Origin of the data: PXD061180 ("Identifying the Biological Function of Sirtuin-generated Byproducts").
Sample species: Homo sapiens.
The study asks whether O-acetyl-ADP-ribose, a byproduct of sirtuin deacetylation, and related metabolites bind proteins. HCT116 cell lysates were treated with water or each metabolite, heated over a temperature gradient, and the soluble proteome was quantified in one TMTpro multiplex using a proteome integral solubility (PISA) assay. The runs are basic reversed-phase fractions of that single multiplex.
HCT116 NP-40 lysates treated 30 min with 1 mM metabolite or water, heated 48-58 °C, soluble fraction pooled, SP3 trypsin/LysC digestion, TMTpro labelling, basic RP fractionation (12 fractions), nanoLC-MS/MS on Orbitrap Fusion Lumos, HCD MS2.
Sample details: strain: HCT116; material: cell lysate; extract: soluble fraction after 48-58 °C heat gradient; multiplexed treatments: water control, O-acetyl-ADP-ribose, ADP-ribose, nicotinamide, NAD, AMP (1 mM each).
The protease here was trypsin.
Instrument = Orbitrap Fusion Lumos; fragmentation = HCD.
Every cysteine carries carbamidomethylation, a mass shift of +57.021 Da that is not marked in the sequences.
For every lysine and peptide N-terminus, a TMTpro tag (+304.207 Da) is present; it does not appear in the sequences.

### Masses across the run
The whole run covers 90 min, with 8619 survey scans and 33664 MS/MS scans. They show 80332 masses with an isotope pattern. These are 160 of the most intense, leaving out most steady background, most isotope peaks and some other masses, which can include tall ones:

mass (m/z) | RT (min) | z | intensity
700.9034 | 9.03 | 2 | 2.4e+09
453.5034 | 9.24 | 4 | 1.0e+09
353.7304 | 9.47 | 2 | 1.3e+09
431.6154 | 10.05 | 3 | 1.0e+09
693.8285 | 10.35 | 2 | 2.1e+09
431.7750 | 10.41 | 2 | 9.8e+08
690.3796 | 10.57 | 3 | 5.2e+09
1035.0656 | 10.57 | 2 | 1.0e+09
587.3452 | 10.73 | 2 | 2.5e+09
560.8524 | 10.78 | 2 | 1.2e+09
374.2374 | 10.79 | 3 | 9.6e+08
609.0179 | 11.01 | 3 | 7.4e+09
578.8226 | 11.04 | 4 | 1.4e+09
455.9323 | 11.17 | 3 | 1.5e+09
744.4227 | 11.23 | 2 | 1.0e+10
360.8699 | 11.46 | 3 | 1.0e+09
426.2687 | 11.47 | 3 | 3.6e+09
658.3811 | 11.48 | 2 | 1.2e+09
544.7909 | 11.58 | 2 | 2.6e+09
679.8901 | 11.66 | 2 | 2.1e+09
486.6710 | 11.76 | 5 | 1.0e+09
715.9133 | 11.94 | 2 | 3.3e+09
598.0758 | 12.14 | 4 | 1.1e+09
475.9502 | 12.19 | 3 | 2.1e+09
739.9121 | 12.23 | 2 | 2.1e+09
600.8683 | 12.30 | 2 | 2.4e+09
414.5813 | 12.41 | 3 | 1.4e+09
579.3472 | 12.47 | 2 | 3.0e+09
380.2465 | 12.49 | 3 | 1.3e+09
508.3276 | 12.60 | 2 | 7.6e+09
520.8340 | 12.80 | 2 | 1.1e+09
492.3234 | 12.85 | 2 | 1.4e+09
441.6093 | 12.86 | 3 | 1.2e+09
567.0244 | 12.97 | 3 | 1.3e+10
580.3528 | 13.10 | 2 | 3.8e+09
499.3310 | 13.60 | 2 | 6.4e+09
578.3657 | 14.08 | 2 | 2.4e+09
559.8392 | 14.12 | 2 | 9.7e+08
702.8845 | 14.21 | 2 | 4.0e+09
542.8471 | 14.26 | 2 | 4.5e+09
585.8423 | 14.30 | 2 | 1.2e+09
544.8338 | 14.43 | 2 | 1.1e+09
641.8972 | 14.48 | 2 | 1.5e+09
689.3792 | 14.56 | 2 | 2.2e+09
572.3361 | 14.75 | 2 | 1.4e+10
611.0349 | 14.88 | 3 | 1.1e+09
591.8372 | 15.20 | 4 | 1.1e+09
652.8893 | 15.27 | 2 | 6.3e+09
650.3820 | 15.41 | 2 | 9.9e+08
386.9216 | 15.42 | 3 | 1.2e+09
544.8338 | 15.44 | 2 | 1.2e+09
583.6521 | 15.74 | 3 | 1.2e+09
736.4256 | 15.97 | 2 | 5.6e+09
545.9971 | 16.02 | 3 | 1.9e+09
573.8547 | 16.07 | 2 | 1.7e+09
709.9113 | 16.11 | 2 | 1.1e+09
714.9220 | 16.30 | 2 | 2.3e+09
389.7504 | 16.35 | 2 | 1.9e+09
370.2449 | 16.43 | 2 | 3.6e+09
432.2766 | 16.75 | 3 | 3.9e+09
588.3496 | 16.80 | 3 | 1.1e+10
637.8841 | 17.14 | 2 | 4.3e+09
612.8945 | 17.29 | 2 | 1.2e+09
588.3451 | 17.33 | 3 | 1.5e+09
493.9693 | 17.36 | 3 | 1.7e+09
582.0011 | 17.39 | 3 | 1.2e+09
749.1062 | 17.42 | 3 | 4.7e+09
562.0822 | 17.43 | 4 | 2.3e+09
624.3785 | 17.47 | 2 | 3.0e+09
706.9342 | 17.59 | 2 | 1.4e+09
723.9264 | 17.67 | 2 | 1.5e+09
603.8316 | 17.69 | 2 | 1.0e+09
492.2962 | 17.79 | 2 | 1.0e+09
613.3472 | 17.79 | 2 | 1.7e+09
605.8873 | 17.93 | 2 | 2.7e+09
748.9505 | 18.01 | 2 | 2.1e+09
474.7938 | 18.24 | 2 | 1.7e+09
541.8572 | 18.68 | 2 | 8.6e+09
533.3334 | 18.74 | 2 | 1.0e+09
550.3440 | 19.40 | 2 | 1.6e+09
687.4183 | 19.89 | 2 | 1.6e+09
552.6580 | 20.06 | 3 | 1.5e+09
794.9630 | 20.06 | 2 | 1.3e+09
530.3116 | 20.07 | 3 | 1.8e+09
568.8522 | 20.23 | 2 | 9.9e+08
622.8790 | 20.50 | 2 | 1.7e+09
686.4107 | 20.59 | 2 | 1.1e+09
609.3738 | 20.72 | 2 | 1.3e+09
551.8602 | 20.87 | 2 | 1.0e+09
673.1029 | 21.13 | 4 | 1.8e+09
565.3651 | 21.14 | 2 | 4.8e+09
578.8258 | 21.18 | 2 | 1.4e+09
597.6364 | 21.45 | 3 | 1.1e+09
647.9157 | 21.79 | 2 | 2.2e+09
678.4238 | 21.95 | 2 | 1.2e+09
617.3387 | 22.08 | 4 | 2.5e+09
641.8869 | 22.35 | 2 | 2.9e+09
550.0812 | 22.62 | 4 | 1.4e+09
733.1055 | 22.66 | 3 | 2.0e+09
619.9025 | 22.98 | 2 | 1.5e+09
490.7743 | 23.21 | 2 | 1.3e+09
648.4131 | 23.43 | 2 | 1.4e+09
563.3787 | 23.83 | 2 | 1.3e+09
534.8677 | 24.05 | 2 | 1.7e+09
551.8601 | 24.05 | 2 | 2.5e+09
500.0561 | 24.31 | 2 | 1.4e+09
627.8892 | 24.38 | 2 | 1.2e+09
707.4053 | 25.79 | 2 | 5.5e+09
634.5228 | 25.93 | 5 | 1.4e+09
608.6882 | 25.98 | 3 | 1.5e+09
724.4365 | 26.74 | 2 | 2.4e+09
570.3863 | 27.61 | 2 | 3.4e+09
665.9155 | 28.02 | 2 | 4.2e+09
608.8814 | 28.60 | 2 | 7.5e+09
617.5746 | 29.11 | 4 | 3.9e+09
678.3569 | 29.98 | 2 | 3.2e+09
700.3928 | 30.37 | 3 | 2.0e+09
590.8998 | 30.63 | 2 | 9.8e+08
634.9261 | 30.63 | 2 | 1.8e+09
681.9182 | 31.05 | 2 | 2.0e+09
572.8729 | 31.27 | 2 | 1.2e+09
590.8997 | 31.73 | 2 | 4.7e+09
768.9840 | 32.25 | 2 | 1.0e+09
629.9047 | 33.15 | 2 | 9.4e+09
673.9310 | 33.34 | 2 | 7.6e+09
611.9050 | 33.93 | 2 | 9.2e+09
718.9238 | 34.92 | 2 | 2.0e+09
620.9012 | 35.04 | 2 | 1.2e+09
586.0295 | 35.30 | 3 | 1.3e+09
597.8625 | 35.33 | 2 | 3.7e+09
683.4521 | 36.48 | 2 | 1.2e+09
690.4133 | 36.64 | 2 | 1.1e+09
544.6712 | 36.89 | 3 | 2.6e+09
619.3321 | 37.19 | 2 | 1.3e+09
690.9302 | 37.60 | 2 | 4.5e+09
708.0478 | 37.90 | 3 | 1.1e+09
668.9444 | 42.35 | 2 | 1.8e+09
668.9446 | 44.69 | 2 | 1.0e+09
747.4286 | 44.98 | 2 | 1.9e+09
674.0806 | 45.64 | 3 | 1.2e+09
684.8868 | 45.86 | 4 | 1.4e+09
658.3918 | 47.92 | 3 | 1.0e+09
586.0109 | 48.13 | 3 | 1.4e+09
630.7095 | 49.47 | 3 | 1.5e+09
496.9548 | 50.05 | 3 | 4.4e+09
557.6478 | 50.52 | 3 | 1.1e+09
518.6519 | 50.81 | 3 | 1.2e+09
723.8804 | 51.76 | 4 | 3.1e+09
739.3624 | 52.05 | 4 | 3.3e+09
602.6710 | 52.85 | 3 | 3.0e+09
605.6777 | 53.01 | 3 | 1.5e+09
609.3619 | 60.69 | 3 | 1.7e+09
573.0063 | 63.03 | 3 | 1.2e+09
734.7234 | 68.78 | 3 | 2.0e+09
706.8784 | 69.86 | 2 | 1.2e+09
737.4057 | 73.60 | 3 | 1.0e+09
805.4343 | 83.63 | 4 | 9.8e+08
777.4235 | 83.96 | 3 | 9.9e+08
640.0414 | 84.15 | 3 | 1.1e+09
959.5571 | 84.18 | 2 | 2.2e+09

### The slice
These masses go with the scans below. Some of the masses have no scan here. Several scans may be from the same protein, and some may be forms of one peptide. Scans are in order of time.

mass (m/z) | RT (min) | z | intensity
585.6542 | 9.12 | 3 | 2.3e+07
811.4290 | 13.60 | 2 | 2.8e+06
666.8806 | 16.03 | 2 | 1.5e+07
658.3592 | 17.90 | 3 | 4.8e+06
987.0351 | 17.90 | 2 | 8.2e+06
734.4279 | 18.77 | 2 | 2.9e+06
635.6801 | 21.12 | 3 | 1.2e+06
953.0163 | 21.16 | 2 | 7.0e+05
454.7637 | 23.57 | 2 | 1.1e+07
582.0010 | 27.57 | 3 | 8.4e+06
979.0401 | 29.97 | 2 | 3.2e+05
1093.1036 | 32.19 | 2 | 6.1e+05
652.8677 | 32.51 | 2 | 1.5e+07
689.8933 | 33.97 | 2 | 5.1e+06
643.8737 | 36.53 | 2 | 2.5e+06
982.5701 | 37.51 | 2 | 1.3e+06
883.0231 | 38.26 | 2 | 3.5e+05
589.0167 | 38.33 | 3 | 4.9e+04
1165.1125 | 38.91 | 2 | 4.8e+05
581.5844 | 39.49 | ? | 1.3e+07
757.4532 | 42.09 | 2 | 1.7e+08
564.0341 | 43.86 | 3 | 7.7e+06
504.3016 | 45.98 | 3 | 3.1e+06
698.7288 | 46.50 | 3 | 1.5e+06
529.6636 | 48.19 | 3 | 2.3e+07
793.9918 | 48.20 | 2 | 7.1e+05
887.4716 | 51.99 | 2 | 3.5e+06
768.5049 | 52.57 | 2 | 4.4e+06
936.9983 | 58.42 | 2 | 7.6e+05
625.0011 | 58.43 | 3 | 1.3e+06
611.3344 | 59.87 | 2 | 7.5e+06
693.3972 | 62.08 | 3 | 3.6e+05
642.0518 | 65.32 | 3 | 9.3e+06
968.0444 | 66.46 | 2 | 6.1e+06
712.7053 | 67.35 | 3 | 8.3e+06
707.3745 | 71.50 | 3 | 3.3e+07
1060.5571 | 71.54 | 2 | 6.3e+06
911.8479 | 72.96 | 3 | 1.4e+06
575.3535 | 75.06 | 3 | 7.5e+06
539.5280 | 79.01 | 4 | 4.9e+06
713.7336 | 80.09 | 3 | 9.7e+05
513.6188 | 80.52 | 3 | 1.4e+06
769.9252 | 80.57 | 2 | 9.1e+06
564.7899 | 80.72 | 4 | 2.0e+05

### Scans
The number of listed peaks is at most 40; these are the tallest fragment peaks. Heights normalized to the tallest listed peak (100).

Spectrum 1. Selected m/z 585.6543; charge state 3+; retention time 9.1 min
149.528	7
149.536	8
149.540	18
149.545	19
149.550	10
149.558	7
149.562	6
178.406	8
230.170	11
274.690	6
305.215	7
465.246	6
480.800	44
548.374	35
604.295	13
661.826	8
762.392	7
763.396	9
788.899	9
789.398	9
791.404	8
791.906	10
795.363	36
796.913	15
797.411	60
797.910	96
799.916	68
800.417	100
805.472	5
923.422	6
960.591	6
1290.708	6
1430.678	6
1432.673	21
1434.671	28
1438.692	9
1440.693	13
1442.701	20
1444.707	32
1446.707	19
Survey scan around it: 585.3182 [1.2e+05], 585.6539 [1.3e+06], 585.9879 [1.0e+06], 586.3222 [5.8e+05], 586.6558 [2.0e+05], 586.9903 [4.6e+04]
Matched peaks:
ion	m/z
y6^2+	480.800
b4	795.363
y2	548.374
b8^2+	604.295
whole tag	305.215
b1	465.246
y6	960.591
y2^2+	274.690
y9	1290.708
b5	923.422
Top candidate: CNTDQAGRPK
P(correct): 90%
Runners-up: none

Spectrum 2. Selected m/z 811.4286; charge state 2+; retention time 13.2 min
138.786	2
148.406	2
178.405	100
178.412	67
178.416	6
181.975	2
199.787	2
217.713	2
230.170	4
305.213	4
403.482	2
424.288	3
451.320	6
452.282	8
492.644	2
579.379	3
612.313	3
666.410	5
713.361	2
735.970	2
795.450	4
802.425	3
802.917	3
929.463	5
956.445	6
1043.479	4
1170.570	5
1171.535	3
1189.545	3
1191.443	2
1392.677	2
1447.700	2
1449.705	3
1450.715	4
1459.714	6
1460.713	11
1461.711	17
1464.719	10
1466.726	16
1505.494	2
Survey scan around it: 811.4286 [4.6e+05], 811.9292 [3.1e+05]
Matched peaks:
ion	m/z
b1	452.282
y1	451.320
b5	956.445
y3	666.410
y7	1170.570
whole tag	305.213
b6	1043.479
y4	795.450
b2	612.313
precursor-NH3^2+	802.917
y2	579.379
a1	424.288
precursor-H2O^2+	802.425
b7	1171.535
b3	713.361
Top candidate: FCTNESQK
P(correct): 99%
Runners-up: none

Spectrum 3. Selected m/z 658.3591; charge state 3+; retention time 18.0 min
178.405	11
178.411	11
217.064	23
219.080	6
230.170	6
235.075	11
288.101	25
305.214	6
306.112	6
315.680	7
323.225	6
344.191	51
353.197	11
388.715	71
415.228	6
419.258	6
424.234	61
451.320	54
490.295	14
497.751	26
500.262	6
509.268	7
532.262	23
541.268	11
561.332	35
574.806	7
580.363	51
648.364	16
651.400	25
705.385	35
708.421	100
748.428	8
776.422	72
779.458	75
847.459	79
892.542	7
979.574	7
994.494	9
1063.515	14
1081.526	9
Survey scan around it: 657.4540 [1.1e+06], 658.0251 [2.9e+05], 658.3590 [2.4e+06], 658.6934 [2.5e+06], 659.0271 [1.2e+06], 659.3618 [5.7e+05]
Matched peaks:
ion	m/z
y4	708.421
b7	847.459
y5	779.458
b6	776.422
y1	451.320
y2	580.363
b3	561.332
b5	705.385
y3	651.400
AM(ox)S-H2O internal	288.101
M(ox)S-H2O internal	217.064
b4	648.364
b9-H2O	1063.515
b2	490.295
M(ox)S internal	235.075
b9	1081.526
b8	994.494
a6	748.428
y7	979.574
y6	892.542
b1	419.258
AM(ox) internal	219.080
whole tag	305.214
AM(ox)S internal	306.112
Top candidate: NAASGAAM(ox)SLAGAEK
P(correct): 99%
Runners-up: none

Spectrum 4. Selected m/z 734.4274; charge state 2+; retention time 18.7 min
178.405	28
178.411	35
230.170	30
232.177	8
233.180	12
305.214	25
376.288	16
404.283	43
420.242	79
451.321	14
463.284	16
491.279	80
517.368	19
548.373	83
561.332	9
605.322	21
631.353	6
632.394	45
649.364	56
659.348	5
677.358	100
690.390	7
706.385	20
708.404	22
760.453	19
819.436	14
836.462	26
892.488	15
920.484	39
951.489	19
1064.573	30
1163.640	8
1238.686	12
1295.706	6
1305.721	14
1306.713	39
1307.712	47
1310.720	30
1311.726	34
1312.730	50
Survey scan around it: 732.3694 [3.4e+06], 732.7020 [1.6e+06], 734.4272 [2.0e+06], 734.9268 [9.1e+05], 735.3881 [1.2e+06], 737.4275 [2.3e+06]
Matched peaks:
ion	m/z
y2	548.373
b3	632.394
b1	404.283
b5	920.484
y6	1064.573
y4	836.462
whole tag	305.214
y3	708.404
b4	760.453
y5	951.489
b2	517.368
a1	376.288
a5	892.488
y4-NH3	819.436
y1	451.321
y3-H2O	690.390
Top candidate: VLDQCPK
P(correct): 99%
Runners-up: none

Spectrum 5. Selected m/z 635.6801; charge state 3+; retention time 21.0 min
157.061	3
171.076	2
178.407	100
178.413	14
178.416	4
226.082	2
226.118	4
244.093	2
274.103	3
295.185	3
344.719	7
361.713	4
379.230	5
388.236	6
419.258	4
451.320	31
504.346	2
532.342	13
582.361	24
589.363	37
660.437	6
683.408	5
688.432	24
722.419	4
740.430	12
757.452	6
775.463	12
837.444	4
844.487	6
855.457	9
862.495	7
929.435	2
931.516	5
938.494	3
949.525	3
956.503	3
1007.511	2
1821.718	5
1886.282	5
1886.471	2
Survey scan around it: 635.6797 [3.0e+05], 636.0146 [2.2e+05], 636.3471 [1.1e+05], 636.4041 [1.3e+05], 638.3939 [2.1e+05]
Matched peaks:
ion	m/z
b4	589.363
y1	451.320
y2	582.361
b5	688.432
b3	532.342
y4	740.430
b6	775.463
y5	855.457
b7	862.495
a5	660.437
b6-H2O	757.452
b7-H2O	844.487
b8-H2O	931.516
y3	683.408
y4-H2O^2+	361.713
b2	419.258
y4-H2O	722.419
y5-H2O	837.444
y6	956.503
y6-H2O	938.494
b8	949.525
TDG internal	274.103
a3	504.346
Top candidate: GGLGVSSSTDGTMK
P(correct): 99%
Runners-up: none

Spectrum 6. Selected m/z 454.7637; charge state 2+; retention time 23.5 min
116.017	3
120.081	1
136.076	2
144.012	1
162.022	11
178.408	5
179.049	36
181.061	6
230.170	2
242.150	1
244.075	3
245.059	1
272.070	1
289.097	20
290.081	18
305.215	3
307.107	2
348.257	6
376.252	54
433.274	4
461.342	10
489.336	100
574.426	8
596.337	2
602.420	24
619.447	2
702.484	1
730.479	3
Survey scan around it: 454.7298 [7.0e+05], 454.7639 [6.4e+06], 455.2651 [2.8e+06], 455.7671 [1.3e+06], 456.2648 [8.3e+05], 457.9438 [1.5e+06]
Matched peaks: none made
Top candidate: unknown

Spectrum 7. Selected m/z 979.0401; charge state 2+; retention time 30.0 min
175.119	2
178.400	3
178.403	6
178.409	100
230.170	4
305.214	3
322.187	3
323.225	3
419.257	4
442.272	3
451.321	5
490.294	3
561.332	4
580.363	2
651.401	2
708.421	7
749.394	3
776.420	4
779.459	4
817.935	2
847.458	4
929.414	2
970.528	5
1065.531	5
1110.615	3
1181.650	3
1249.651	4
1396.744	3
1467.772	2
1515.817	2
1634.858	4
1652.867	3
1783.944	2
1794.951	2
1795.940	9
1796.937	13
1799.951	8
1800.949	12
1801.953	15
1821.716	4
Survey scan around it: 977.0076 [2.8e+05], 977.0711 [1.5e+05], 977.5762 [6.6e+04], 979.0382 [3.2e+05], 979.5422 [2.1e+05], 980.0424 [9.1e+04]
Compared with scan 3, the neutral mass is about 15.99 Da lighter. The peaks in common include that scan's b3, b6, b7, y1, y2, y3, y4 and y5. Moved by the same mass: scan 3's b9 to 1065.531.
Matched peaks:
ion	m/z
y4	708.421
y1	451.321
precursor-NH3^2+	970.528
b9	1065.531
y5	779.459
b7	847.458
b6	776.420
b11	1249.651
b3	561.332
b1	419.257
b2	490.294
y9	1181.650
whole tag	305.214
y12	1396.744
y8	1110.615
y3	651.401
y13	1467.772
y2	580.363
Top candidate: NAASGAAMSLAGAEK
P(correct): 99%
Runners-up: none

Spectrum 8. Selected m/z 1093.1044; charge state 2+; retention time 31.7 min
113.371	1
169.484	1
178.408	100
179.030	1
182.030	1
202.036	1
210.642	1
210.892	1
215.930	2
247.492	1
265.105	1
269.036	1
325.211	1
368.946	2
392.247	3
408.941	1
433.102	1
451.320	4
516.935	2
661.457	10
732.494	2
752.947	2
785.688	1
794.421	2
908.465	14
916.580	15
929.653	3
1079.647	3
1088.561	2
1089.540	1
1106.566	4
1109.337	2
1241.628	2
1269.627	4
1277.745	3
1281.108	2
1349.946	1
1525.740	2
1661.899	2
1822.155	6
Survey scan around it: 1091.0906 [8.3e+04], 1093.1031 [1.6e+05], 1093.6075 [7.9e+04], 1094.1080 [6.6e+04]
Matched peaks:
ion	m/z
y6	916.580
b6	908.465
y3	661.457
b8	1106.566
b9	1269.627
y1	451.320
y9	1277.745
y7	1079.647
b1	392.247
y4	732.494
b5	794.421
a9	1241.628
b8-H2O	1088.561
b8-NH3	1089.540
Top candidate: SVSSENPTYPSAPLK
P(correct): 99%
Runners-up: none

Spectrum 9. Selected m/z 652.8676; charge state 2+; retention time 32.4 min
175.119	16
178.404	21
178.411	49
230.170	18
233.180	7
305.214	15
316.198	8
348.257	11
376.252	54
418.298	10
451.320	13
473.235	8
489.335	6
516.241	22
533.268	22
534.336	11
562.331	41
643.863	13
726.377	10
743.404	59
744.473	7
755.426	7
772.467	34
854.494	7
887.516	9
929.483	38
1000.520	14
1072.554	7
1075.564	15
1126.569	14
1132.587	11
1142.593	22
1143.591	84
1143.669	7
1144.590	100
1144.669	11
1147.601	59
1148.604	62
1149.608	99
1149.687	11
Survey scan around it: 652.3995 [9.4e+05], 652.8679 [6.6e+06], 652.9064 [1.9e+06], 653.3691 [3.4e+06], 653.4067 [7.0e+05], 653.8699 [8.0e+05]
Matched peaks:
ion	m/z
y7	743.404
b1	376.252
b2	562.331
y8	929.483
b4	772.467
y5-NH3	516.241
y5	533.268
y1	175.119
whole tag	305.214
precursor-H2O^2+	643.863
a1	348.257
a2	534.336
y7-NH3	726.377
a4	744.473
Top candidate: AWPLPSSSR
P(correct): 98%
Runners-up: none

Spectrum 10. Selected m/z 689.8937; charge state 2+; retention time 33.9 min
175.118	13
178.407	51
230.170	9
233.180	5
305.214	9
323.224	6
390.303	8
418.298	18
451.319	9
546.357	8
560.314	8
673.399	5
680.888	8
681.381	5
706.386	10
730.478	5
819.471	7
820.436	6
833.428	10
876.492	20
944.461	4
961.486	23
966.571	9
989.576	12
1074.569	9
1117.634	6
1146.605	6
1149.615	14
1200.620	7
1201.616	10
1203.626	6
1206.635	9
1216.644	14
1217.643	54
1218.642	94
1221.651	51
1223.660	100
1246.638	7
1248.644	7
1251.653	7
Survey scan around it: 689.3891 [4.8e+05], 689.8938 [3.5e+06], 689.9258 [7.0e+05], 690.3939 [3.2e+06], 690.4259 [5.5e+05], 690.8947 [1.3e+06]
Matched peaks:
ion	m/z
y8	961.486
b5	876.492
b1	418.298
y1	175.118
b6	989.576
y7	833.428
b3	706.386
whole tag	305.214
a1	390.303
b2	546.357
precursor-H2O^2+	680.888
y5	560.314
b4	819.471
b7	1117.634
precursor-NH3^2+	681.381
y6	673.399
y8-NH3	944.461
Top candidate: LQCLGLQSR
P(correct): 99%
Runners-up: none

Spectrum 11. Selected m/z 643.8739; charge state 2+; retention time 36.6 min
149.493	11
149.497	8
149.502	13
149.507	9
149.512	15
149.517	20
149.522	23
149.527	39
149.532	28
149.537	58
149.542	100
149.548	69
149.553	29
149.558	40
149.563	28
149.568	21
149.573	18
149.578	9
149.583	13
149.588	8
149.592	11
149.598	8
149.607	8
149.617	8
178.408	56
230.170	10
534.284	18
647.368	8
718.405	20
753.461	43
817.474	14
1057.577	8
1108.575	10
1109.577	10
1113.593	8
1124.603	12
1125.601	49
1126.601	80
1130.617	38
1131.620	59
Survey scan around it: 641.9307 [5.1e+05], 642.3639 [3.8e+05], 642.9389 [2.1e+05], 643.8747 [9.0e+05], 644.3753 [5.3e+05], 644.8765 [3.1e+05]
Matched peaks:
ion	m/z
y7	753.461
b4	718.405
b2	534.284
b5	817.474
b3	647.368
Top candidate: NDLAVVD(-h2o)VR
P(correct): 35%
Runners-up: something else - 65%

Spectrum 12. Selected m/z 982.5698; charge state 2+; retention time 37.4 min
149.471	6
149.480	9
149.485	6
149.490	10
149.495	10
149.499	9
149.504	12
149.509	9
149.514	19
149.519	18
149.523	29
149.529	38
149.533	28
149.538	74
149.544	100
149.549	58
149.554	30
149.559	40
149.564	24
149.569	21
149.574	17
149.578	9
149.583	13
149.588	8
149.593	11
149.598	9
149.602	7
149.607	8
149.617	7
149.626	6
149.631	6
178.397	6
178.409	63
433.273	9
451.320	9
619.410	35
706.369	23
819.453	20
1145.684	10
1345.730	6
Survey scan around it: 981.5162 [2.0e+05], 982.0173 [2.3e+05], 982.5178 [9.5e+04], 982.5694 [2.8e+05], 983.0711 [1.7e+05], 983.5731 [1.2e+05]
Matched peaks:
ion	m/z
y3	619.410
b4	706.369
b5	819.453
y9	1145.684
y1	451.320
b1	433.273
b11	1345.730
Top candidate: QASDLPASASLPAK
P(correct): 70%
Runners-up: something else - 30%

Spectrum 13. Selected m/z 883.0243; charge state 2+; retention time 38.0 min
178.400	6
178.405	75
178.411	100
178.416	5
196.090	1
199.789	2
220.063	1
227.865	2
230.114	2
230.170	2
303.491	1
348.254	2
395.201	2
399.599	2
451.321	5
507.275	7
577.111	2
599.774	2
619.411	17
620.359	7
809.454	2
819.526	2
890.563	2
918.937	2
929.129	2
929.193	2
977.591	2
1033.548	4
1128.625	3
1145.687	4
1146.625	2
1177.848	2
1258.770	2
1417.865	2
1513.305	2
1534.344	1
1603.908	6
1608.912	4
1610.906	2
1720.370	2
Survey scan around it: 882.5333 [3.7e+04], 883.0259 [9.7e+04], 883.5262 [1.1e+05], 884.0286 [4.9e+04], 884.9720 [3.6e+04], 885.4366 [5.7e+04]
Matched peaks:
ion	m/z
y3	619.411
b3	620.359
b2	507.275
y1	451.321
y9	1145.687
b8	1033.548
b9-H2O	1128.625
y6	890.563
b9	1146.625
y7	977.591
y5	819.526
y10	1258.770
Top candidate: SDLPASASLPAK
P(correct): 99%
Runners-up: none

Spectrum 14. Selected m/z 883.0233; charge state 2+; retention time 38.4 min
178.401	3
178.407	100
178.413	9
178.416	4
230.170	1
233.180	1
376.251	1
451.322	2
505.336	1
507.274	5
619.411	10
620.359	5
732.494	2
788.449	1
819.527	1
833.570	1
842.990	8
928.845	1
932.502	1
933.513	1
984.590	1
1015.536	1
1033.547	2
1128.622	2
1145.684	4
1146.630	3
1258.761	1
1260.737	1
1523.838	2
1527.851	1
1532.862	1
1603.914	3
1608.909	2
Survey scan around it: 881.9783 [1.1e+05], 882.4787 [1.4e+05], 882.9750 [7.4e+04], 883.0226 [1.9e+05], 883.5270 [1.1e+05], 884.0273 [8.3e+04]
The same precursor as scan 13 and at about the same time. Recurring here: that scan's b3, b8, b9, y1, y3, y5, y9 and y10.
Matched peaks:
ion	m/z
y3	619.411
b2	507.274
b3	620.359
y9	1145.684
b9	1146.630
b8	1033.547
b9-H2O	1128.622
y1	451.322
y4	732.494
b5	788.449
y5	819.527
b8-H2O	1015.536
y10	1258.761
y2-NH3	505.336
Top candidate: SDLPASASLPAK
P(correct): 99%
Runners-up: none

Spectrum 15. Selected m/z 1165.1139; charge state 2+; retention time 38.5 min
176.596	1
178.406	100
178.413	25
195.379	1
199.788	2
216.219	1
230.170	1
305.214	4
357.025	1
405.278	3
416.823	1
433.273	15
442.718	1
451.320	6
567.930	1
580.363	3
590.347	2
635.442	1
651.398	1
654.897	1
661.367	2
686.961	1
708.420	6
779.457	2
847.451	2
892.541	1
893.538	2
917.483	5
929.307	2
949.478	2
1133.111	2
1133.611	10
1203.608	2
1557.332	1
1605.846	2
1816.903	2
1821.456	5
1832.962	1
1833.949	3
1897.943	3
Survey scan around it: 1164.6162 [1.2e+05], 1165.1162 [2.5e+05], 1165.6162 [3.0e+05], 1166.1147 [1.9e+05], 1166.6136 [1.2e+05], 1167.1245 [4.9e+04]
Compared with scan 3, this peptide measures about 356.16 Da heavier. Shared peaks include scan 3's y1, y2, y3, y4, y5 and y6. Shifted by that mass: that scan's b3 to 917.483 (b6 here), b7 to 1203.608 (b10 here).
Matched peaks:
ion	m/z
b1	433.273
y4	708.420
y1	451.320
b6	917.483
whole tag	305.214
y2	580.363
a1	405.278
y5	779.457
b10	1203.608
b3	661.367
precursor-CH4SO^2+	1133.111
y3	651.398
y6	892.541
Top candidate: QPMNAASGAAM(ox)SLAGAEK
P(correct): 99%
Runners-up: none

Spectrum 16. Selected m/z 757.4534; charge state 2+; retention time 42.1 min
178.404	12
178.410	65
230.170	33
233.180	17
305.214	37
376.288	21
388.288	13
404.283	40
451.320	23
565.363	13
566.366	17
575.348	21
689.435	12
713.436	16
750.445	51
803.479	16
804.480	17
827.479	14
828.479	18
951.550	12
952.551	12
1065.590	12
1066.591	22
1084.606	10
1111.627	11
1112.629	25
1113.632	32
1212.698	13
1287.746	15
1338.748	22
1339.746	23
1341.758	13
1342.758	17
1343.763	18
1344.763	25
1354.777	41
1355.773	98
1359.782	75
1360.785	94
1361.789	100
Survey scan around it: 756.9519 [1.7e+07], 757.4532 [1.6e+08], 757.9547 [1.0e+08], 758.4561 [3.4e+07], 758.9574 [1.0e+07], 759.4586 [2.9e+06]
Matched peaks:
ion	m/z
b1	404.283
whole tag	305.214
y1	451.320
a1	376.288
b3	575.348
y2	565.363
Top candidate: VGNLNFNK
P(correct): 45%
Runners-up: something else - 55%

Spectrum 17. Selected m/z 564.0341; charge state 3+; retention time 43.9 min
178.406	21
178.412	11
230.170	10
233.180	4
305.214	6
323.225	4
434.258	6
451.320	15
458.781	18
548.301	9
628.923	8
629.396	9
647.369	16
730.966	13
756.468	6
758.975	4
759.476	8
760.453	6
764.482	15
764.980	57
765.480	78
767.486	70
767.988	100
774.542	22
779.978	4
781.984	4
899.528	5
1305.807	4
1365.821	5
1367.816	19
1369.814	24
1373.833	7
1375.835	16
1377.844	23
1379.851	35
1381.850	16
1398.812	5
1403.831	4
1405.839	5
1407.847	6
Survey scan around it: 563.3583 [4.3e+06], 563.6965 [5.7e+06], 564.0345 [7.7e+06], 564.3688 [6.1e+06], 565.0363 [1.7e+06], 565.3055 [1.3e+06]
Matched peaks:
ion	m/z
y4	774.542
b5^2+	458.781
b3	647.369
y1	451.320
b2	548.301
y8^2+	628.923
b1	434.258
whole tag	305.214
b4	760.453
b5-NH3	899.528
Top candidate: ENVIRPILK
P(correct): 90%
Runners-up: none

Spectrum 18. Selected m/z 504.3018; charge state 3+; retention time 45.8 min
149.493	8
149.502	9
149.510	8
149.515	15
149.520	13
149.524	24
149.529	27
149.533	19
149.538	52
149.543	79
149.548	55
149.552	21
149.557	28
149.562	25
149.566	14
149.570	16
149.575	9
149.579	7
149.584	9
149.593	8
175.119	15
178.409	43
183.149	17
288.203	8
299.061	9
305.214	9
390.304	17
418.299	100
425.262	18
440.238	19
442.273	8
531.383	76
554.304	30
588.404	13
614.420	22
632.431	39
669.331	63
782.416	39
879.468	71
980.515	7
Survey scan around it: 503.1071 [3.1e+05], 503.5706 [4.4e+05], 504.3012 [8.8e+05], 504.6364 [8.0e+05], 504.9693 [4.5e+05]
Matched peaks:
ion	m/z
b1	418.299
b2	531.383
y7	879.468
y5	669.331
b3	632.431
y6	782.416
y4	554.304
b3-H2O	614.420
y7^2+	440.238
y3	425.262
a1	390.304
y1	175.119
whole tag	305.214
y2	288.203
y8	980.515
Top candidate: IITPLDEHLR
P(correct): 99%
Runners-up: none

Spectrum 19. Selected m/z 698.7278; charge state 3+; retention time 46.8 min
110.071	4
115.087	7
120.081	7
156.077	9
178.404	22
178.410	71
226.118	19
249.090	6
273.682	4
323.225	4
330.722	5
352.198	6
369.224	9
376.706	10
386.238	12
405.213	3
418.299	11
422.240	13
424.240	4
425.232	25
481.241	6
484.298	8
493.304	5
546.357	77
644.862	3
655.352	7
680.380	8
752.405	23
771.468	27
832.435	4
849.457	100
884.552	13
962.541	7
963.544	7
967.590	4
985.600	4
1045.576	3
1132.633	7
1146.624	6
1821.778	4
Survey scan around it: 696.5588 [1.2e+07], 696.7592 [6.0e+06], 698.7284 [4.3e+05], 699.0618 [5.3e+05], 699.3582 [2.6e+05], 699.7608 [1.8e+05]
Matched peaks:
ion	m/z
y8	849.457
b2	546.357
b4	771.468
y8^2+	425.232
y7	752.405
QP internal	226.118
b5	884.552
b1	418.299
y7^2+	376.706
y3	369.224
b7	1132.633
y9 isotope	963.544
y9	962.541
y6	655.352
TM(ox) internal	249.090
y11-CH4SO	1146.624
y3-NH3	352.198
PPSAQ internal	481.241
b6-H2O	967.590
b6	985.600
y8-NH3	832.435
y10-CH4SO	1045.576
Top candidate: LQPQITM(ox)IPPSAQPPR
P(correct): 99%
Runners-up: none

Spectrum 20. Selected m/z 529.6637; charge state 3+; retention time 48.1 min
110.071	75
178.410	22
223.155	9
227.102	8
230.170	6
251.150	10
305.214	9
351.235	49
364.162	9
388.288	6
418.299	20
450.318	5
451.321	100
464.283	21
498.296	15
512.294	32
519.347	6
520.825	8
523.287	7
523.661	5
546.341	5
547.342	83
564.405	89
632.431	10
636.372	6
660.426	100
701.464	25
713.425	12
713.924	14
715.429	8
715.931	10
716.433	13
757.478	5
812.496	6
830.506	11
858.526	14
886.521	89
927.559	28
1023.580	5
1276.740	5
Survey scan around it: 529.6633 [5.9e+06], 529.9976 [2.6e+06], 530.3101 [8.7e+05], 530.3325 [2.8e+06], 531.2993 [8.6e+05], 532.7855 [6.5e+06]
Matched peaks:
ion	m/z
y1	451.321
b3	660.426
y2	564.405
b5	886.521
b2	547.342
immonium H	110.071
y3^2+	351.235
b6^2+	512.294
y5	927.559
y3	701.464
y5^2+	464.283
b1	418.299
a5	858.526
y4	830.506
a3	632.431
HL internal	251.150
HL-CO internal	223.155
PEH internal	364.162
whole tag	305.214
y6^2+	520.825
PE internal	227.102
y4-H2O	812.496
a2	519.347
b6	1023.580
precursor-H2O^3+	523.661
b4	757.478
Top candidate: LELPEHLK
P(correct): 99%
Runners-up: none

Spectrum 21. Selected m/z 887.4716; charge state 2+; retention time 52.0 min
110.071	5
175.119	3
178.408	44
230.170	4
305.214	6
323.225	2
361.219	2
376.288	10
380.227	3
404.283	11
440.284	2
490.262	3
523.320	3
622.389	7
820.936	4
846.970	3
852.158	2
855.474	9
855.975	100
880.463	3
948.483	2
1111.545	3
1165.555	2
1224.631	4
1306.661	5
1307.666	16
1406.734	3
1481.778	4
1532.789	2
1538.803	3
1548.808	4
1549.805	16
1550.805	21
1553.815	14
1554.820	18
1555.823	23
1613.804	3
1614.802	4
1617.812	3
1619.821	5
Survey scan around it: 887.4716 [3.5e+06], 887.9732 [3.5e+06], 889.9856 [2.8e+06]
Matched peaks:
ion	m/z
b1	404.283
a1	376.288
precursor-CH4SO^2+	855.474
whole tag	305.214
y11-CH4SO	1306.661
y1	175.119
y4	490.262
a2	523.320
y3	361.219
Top candidate: VM(ox)LYQISEEVSR
P(correct): 90%
Runners-up: none

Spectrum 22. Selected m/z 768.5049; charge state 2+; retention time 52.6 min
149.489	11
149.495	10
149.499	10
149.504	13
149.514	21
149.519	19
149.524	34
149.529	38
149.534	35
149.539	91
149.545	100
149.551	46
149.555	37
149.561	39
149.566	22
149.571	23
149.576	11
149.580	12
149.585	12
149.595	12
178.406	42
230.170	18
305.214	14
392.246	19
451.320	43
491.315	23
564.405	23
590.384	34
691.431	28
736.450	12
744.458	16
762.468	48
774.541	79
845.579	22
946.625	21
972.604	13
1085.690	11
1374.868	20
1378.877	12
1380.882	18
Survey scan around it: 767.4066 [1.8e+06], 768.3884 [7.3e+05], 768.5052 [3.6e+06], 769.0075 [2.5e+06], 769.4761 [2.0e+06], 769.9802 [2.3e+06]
Matched peaks:
ion	m/z
y4	774.541
b5	762.468
y1	451.320
b3	590.384
b4	691.431
b2	491.315
y2	564.405
y5	845.579
y6	946.625
b1	392.246
b5-H2O	744.458
whole tag	305.214
b7	972.604
b8	1085.690
Top candidate: SVVTAPIIK
P(correct): 99%
Runners-up: none

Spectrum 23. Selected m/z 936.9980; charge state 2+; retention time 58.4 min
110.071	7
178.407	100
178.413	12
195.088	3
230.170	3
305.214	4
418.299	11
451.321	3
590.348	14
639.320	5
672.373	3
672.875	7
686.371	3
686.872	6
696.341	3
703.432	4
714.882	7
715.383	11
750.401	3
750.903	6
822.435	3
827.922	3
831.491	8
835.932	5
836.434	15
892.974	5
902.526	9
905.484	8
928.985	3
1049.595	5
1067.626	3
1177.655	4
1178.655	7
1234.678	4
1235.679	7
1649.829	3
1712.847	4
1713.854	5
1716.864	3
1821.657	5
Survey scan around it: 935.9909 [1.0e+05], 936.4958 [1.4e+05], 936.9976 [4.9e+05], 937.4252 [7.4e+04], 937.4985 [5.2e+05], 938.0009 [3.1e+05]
Matched peaks:
ion	m/z
b3	590.348
b1	418.299
b11^2+ isotope	715.383
b6	902.526
b5	831.491
b11^2+	714.882
immonium H	110.071
b7	1049.595
b14^2+	835.932
y7	639.320
b9	1234.678
whole tag	305.214
b8	1177.655
b4	703.432
y8	696.341
b12^2+	750.401
b10^2+	686.371
Top candidate: IGDLQAFQGHGAGNLA
P(correct): 99%
Runners-up: none

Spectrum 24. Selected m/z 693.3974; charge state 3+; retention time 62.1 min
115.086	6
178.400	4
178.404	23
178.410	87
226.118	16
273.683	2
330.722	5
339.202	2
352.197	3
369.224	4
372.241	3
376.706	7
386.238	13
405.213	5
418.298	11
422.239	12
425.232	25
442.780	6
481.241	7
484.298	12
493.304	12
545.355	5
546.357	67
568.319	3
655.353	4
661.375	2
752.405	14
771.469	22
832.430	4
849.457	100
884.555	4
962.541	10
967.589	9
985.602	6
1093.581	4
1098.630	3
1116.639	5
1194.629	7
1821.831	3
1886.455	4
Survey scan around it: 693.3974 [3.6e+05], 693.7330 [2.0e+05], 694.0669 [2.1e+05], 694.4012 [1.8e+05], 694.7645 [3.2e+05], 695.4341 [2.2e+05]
Against scan 19, the neutral mass is about 15.99 Da lighter. Shared peaks include scan 19's b6, y3, y6, y7, y7^2+, y8, y8^2+ and y9. Moved by the same mass: scan 19's b7 to 1116.639.
Matched peaks:
ion	m/z
y8	849.457
b2	546.357
y8^2+	425.232
b4	771.469
QP internal	226.118
y7	752.405
b1	418.298
y9	962.541
b6-H2O	967.589
y11	1194.629
y7^2+	376.706
PPSAQ internal	481.241
b6	985.602
b7	1116.639
y3	369.224
y6	655.353
y10	1093.581
b5	884.555
y8-NH3	832.430
b7-H2O	1098.630
y3-NH3	352.197
y5	568.319
PQI internal	339.202
Top candidate: LQPQITMIPPSAQPPR
P(correct): 99%
Runners-up: none

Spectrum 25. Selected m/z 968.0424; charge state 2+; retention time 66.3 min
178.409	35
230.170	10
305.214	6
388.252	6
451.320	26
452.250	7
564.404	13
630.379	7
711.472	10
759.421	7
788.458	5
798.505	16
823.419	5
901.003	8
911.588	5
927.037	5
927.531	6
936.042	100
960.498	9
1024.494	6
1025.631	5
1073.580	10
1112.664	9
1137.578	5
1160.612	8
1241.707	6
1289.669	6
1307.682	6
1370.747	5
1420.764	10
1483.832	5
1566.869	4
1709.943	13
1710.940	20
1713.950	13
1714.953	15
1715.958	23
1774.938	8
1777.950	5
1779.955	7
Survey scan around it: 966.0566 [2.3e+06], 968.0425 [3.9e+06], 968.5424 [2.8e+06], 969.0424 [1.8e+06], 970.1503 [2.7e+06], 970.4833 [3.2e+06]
Matched peaks:
ion	m/z
precursor-CH4SO^2+	936.042
y1	451.320
y4	798.505
y2	564.404
b7-CH4SO	1073.580
b10-CH4SO	1420.764
y3	711.472
y7	1112.664
b6-CH4SO	960.498
b8-CH4SO	1160.612
b1	452.250
b4-CH4SO	759.421
b3-CH4SO	630.379
whole tag	305.214
b9-CH4SO	1307.682
b6	1024.494
y8	1241.707
b7	1137.578
y9	1370.747
y5	911.588
y10	1483.832
y6	1025.631
b4	823.419
Top candidate: M(ox)LEESNLSFLK
P(correct): 99%
Runners-up: none

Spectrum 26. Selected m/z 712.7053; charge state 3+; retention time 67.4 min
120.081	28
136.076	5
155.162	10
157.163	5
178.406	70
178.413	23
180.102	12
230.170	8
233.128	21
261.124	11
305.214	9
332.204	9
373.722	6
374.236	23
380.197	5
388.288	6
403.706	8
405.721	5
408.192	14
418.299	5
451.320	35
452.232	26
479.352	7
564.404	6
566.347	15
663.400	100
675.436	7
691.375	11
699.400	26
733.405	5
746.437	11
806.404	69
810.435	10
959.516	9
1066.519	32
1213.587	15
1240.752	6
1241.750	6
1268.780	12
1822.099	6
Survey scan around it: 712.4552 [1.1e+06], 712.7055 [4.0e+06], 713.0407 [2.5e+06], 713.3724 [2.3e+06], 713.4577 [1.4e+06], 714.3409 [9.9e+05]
Matched peaks:
ion	m/z
y3	663.400
b4	806.404
y1	451.320
b6	1066.519
immonium F	120.081
PY-CO internal	233.128
y2	566.347
b7	1213.587
PYF internal	408.192
PY internal	261.124
y4-CH4SO	746.437
b3	691.375
y4	810.435
y3^2+	332.204
whole tag	305.214
y4-CH4SO^2+	373.722
y4^2+	405.721
immonium Y	136.076
Top candidate: CP(ox)LDPYFIM(ox)PDK
P(correct): 75%
Runners-up: something else - 25%

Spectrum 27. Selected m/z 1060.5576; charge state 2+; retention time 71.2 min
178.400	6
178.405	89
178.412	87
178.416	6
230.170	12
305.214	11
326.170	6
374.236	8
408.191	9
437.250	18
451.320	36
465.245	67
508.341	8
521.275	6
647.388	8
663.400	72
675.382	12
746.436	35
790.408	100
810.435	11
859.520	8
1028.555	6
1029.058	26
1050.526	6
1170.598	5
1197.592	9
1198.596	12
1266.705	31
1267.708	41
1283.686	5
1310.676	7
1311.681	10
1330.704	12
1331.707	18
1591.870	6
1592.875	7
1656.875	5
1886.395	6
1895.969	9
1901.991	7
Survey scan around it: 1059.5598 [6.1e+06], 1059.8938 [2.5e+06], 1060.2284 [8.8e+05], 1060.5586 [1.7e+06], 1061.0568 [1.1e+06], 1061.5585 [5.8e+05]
Matched peaks:
ion	m/z
b4	790.408
y3	663.400
b1	465.245
y8-CH4SO isotope	1267.708
y1	451.320
y4-CH4SO	746.436
y8-CH4SO	1266.705
y8 isotope	1331.707
a1	437.250
y8	1330.704
b3	675.382
b7 isotope	1198.596
whole tag	305.214
y4	810.435
b8 isotope	1311.681
b7	1197.592
PYF internal	408.191
y5-CH4SO	859.520
a3	647.388
y11-CH4SO isotope	1592.875
b8	1310.676
PLD internal	326.170
PYFI internal	521.275
y11-CH4SO	1591.870
b6	1050.526
precursor-CH4SO^2+	1028.555
Top candidate: CPLDPYFIM(ox)PDK
P(correct): 99%
Runners-up: none

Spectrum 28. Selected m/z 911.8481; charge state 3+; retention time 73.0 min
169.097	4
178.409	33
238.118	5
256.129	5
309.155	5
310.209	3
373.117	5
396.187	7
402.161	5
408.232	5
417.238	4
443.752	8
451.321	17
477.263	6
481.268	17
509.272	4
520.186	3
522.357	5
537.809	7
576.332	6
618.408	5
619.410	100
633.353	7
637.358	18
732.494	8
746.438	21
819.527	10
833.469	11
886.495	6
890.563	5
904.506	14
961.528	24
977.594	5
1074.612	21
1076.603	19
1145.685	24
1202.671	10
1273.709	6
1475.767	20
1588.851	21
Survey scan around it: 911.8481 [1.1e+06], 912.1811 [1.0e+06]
Relative to scan 13, this peptide measures about 968.49 Da heavier. Recurring here: that scan's y1, y3, y5, y6, y7 and y9. Shifted by that mass: that scan's b2 to 1475.767 (b13 here), b3 to 1588.851 (b14 here).
Matched peaks:
ion	m/z
y3	619.410
b8	961.528
y9	1145.685
b5	746.438
b14	1588.851
b9	1074.612
b13	1475.767
y1	451.321
b7	904.506
b6	833.469
b10	1202.671
y5	819.527
y4	732.494
b4	633.353
b2	477.263
b3	576.332
b7-H2O	886.495
b11	1273.709
PAS-H2O internal	238.118
y7	977.594
y6	890.563
QASD internal	402.161
PAS internal	256.129
y2	522.357
PA internal	169.097
y3^2+	310.209
Top candidate: GDVGLSAGLQASDLPASASLPAK
P(correct): 99%
Runners-up: none

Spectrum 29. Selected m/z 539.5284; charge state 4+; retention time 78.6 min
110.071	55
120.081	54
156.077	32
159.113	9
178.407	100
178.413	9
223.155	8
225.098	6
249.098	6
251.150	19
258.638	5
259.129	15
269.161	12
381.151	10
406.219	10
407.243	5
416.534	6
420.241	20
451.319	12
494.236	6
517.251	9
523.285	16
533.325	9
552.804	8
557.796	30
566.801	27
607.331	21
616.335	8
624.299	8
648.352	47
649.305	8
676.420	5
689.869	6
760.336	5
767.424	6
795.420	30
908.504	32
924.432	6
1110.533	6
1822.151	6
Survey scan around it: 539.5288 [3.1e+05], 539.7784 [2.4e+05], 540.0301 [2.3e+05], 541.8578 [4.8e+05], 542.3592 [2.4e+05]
Matched peaks:
ion	m/z
immonium H	110.071
immonium F	120.081
b3	648.352
y1	156.077
b5	908.504
b7-H2O^2+	557.796
b4	795.420
b7^2+	566.801
b8-H2O^2+	607.331
b1	420.241
y2-H2O	251.150
b6^2+	523.285
y4-NH3^2+	259.129
y2	269.161
y3	406.219
DQH internal	381.151
y4-NH3	517.251
b2	533.325
y5	649.305
y10^2+	624.299
b8^2+	616.335
y7	924.432
a4	767.424
DQHL internal	494.236
HS internal	225.098
y9	1110.533
b9^2+	689.869
y10^3+	416.534
y6-NH3	760.336
Top candidate: DLDFLHSVFQDQHLH
P(correct): 99%
Runners-up: none

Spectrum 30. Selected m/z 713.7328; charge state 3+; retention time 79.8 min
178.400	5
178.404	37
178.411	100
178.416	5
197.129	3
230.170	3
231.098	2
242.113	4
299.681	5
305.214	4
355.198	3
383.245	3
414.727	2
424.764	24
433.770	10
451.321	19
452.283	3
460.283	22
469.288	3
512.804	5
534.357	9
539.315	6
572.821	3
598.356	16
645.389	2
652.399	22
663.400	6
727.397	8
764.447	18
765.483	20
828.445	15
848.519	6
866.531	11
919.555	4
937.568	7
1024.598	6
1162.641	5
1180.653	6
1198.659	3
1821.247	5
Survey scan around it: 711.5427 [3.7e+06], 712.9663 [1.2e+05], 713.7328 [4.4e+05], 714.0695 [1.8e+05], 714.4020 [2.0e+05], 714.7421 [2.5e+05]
Matched peaks:
ion	m/z
b3	652.399
b4	765.483
y1	451.321
y4-CH4SO	764.447
y2	598.356
y4	828.445
b5	866.531
y2-CH4SO	534.357
y3	727.397
b6	937.568
b7	1024.598
b2	539.315
y3-CH4SO	663.400
b5-H2O	848.519
b9-H2O	1180.653
y2^2+	299.681
whole tag	305.214
b6-H2O	919.555
b9	1198.659
b1	452.283
y3-H2O^2+	355.198
y4^2+	414.727
Top candidate: FSLLTASSSITEM(ox)K
P(correct): 99%
Runners-up: none

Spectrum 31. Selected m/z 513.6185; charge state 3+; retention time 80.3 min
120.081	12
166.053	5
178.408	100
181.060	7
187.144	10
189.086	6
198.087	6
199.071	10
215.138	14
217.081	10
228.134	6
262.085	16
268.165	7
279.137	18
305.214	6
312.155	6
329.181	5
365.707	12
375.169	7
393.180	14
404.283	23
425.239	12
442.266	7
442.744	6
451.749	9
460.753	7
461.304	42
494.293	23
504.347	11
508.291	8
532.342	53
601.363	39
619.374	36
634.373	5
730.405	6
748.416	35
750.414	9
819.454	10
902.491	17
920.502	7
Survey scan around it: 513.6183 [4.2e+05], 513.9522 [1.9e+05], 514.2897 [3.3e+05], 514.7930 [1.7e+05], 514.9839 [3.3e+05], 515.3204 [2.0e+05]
Matched peaks:
ion	m/z
b3	532.342
b2	461.304
b4-H2O	601.363
b4	619.374
b5	748.416
b1	404.283
y2	279.137
b7-H2O	902.491
NM(ox) internal	262.085
y3	393.180
y2-CH4SO	215.138
a3	504.347
SE-H2O internal	199.071
b6	819.454
SE internal	217.081
y4-CH4SO	442.266
b7	920.502
y3-H2O	375.169
whole tag	305.214
LN internal	228.134
b5-H2O	730.405
SE-CO internal	189.086
y3-CH4SO	329.181
Top candidate: VGASEATLLNM(ox)L
P(correct): 99%
Runners-up: none

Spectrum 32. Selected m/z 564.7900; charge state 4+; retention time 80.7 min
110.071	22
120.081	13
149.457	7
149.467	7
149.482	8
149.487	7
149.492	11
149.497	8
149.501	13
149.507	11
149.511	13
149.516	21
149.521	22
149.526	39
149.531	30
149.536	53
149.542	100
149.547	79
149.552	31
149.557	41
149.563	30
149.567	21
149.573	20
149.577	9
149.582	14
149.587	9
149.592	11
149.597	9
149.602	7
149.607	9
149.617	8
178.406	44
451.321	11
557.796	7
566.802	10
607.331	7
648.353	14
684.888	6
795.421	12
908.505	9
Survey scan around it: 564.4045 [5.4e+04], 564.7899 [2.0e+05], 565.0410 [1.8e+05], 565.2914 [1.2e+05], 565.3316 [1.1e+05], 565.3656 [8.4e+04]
Matched peaks:
ion	m/z
immonium H	110.071
b3	648.353
immonium F	120.081
b4	795.421
b7^2+	566.802
b5	908.505
b8-H2O^2+	607.331
b7-H2O^2+	557.796
Top candidate: DLDFLHSVFQDQHLHT
P(correct): 40%
Runners-up: something else - 60%

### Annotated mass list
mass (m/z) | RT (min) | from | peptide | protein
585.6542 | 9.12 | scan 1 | CNTDQAGRPK | MCM5
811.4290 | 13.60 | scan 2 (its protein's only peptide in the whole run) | FCTNESQK | LHPP (rests on one peptide)
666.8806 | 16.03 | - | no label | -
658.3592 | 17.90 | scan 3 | NAASGAAM(ox)SLAGAEK | SLC3A2
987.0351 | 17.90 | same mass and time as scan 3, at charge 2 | NAASGAAM(ox)SLAGAEK | SLC3A2
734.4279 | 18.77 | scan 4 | VLDQCPK | EIF4G2
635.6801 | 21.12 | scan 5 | GGLGVSSSTDGTMK | PAAF1
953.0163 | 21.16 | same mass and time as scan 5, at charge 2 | GGLGVSSSTDGTMK | PAAF1
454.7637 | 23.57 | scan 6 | no label | -
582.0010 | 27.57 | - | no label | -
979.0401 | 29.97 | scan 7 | NAASGAAMSLAGAEK | SLC3A2
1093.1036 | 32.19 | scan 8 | SVSSENPTYPSAPLK | SH3D19
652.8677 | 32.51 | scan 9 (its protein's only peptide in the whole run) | AWPLPSSSR | TJAP1 (rests on one peptide)
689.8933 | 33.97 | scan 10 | LQCLGLQSR | PAAF1
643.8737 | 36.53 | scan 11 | NDLAVVD(-h2o)VR (only a guess) | NCL, if the peptide is right
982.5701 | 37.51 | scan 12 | QASDLPASASLPAK (uncertain) | SLC3A2, if the peptide is right
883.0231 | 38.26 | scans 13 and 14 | SDLPASASLPAK | SLC3A2
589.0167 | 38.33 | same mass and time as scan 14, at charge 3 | SDLPASASLPAK | SLC3A2
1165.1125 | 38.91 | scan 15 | QPMNAASGAAM(ox)SLAGAEK | SLC3A2
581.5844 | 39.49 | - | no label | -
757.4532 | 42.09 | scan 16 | VGNLNFNK (only a guess) | NCL, if the peptide is right
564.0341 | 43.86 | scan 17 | ENVIRPILK | CLPB (or a close relative)
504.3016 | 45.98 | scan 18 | IITPLDEHLR | SH3D19
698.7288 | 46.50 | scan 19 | LQPQITM(ox)IPPSAQPPR | EIF4G2
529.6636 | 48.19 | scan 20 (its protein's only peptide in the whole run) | LELPEHLK | RFK (rests on one peptide)
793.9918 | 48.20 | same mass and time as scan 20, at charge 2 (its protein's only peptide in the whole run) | LELPEHLK | RFK (rests on one peptide)
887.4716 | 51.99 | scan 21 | VM(ox)LYQISEEVSR | CASP8
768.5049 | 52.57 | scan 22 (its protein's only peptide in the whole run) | SVVTAPIIK | NFRKB (rests on one peptide)
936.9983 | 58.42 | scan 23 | IGDLQAFQGHGAGNLA | SLC3A2
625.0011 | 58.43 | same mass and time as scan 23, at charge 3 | IGDLQAFQGHGAGNLA | SLC3A2
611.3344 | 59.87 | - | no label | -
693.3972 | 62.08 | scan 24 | LQPQITMIPPSAQPPR | EIF4G2
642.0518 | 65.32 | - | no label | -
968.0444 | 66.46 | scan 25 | M(ox)LEESNLSFLK | CASP8
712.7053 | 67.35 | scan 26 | CP(ox)LDPYFIM(ox)PDK (uncertain) | MCM5, if the peptide is right
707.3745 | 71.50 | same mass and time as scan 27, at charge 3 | CPLDPYFIM(ox)PDK | MCM5
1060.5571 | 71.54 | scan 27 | CPLDPYFIM(ox)PDK | MCM5
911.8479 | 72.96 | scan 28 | GDVGLSAGLQASDLPASASLPAK | SLC3A2
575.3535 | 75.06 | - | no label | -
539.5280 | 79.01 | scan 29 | DLDFLHSVFQDQHLH | CASK
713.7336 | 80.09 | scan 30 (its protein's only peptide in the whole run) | FSLLTASSSITEM(ox)K | ARFGEF2 (rests on one peptide)
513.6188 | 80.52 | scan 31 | VGASEATLLNM(ox)L | RPLP0 (or a close relative)
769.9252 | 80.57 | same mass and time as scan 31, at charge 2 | VGASEATLLNM(ox)L | RPLP0 (or a close relative)
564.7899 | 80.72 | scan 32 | DLDFLHSVFQDQHLHT (only a guess) | CASK, if the peptide is right

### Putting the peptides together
- Scans 1 and 27: 2 peptides of DNA replication licensing factor MCM5 (MCM5, P33992). These scans cover residues 197-218 of its 734 residues. Scan 26 may belong here too.
- Scans 3, 7, 13, 14, 15, 23 and 28: 5 peptides of Amino acid transporter heavy chain SLC3A2 (SLC3A2, P08195). These scans cover residues 123-140, 227-242 and 570-592 of its 630 residues. Scan 12 may belong here too.
- Scans 4, 19 and 24: 2 peptides of Eukaryotic translation initiation factor 4 gamma 2 (EIF4G2, P78344). These scans cover residues 490-505 and 625-631 of its 907 residues.
- Scans 5 and 10: 2 peptides of Proteasomal ATPase-associated factor 1 (PAAF1, Q9BRP4). These scans cover residues 104-117 and 263-271 of its 392 residues.
- Scans 8 and 18: 2 peptides of SH3 domain-containing protein 19 (SH3D19, Q5HYK7). These scans cover residues 148-162 and 471-480 of its 790 residues.
- Scans 21 and 25: 2 peptides of Caspase-8 (CASP8, Q14790). These scans cover residues 53-63 and 103-114 of its 479 residues.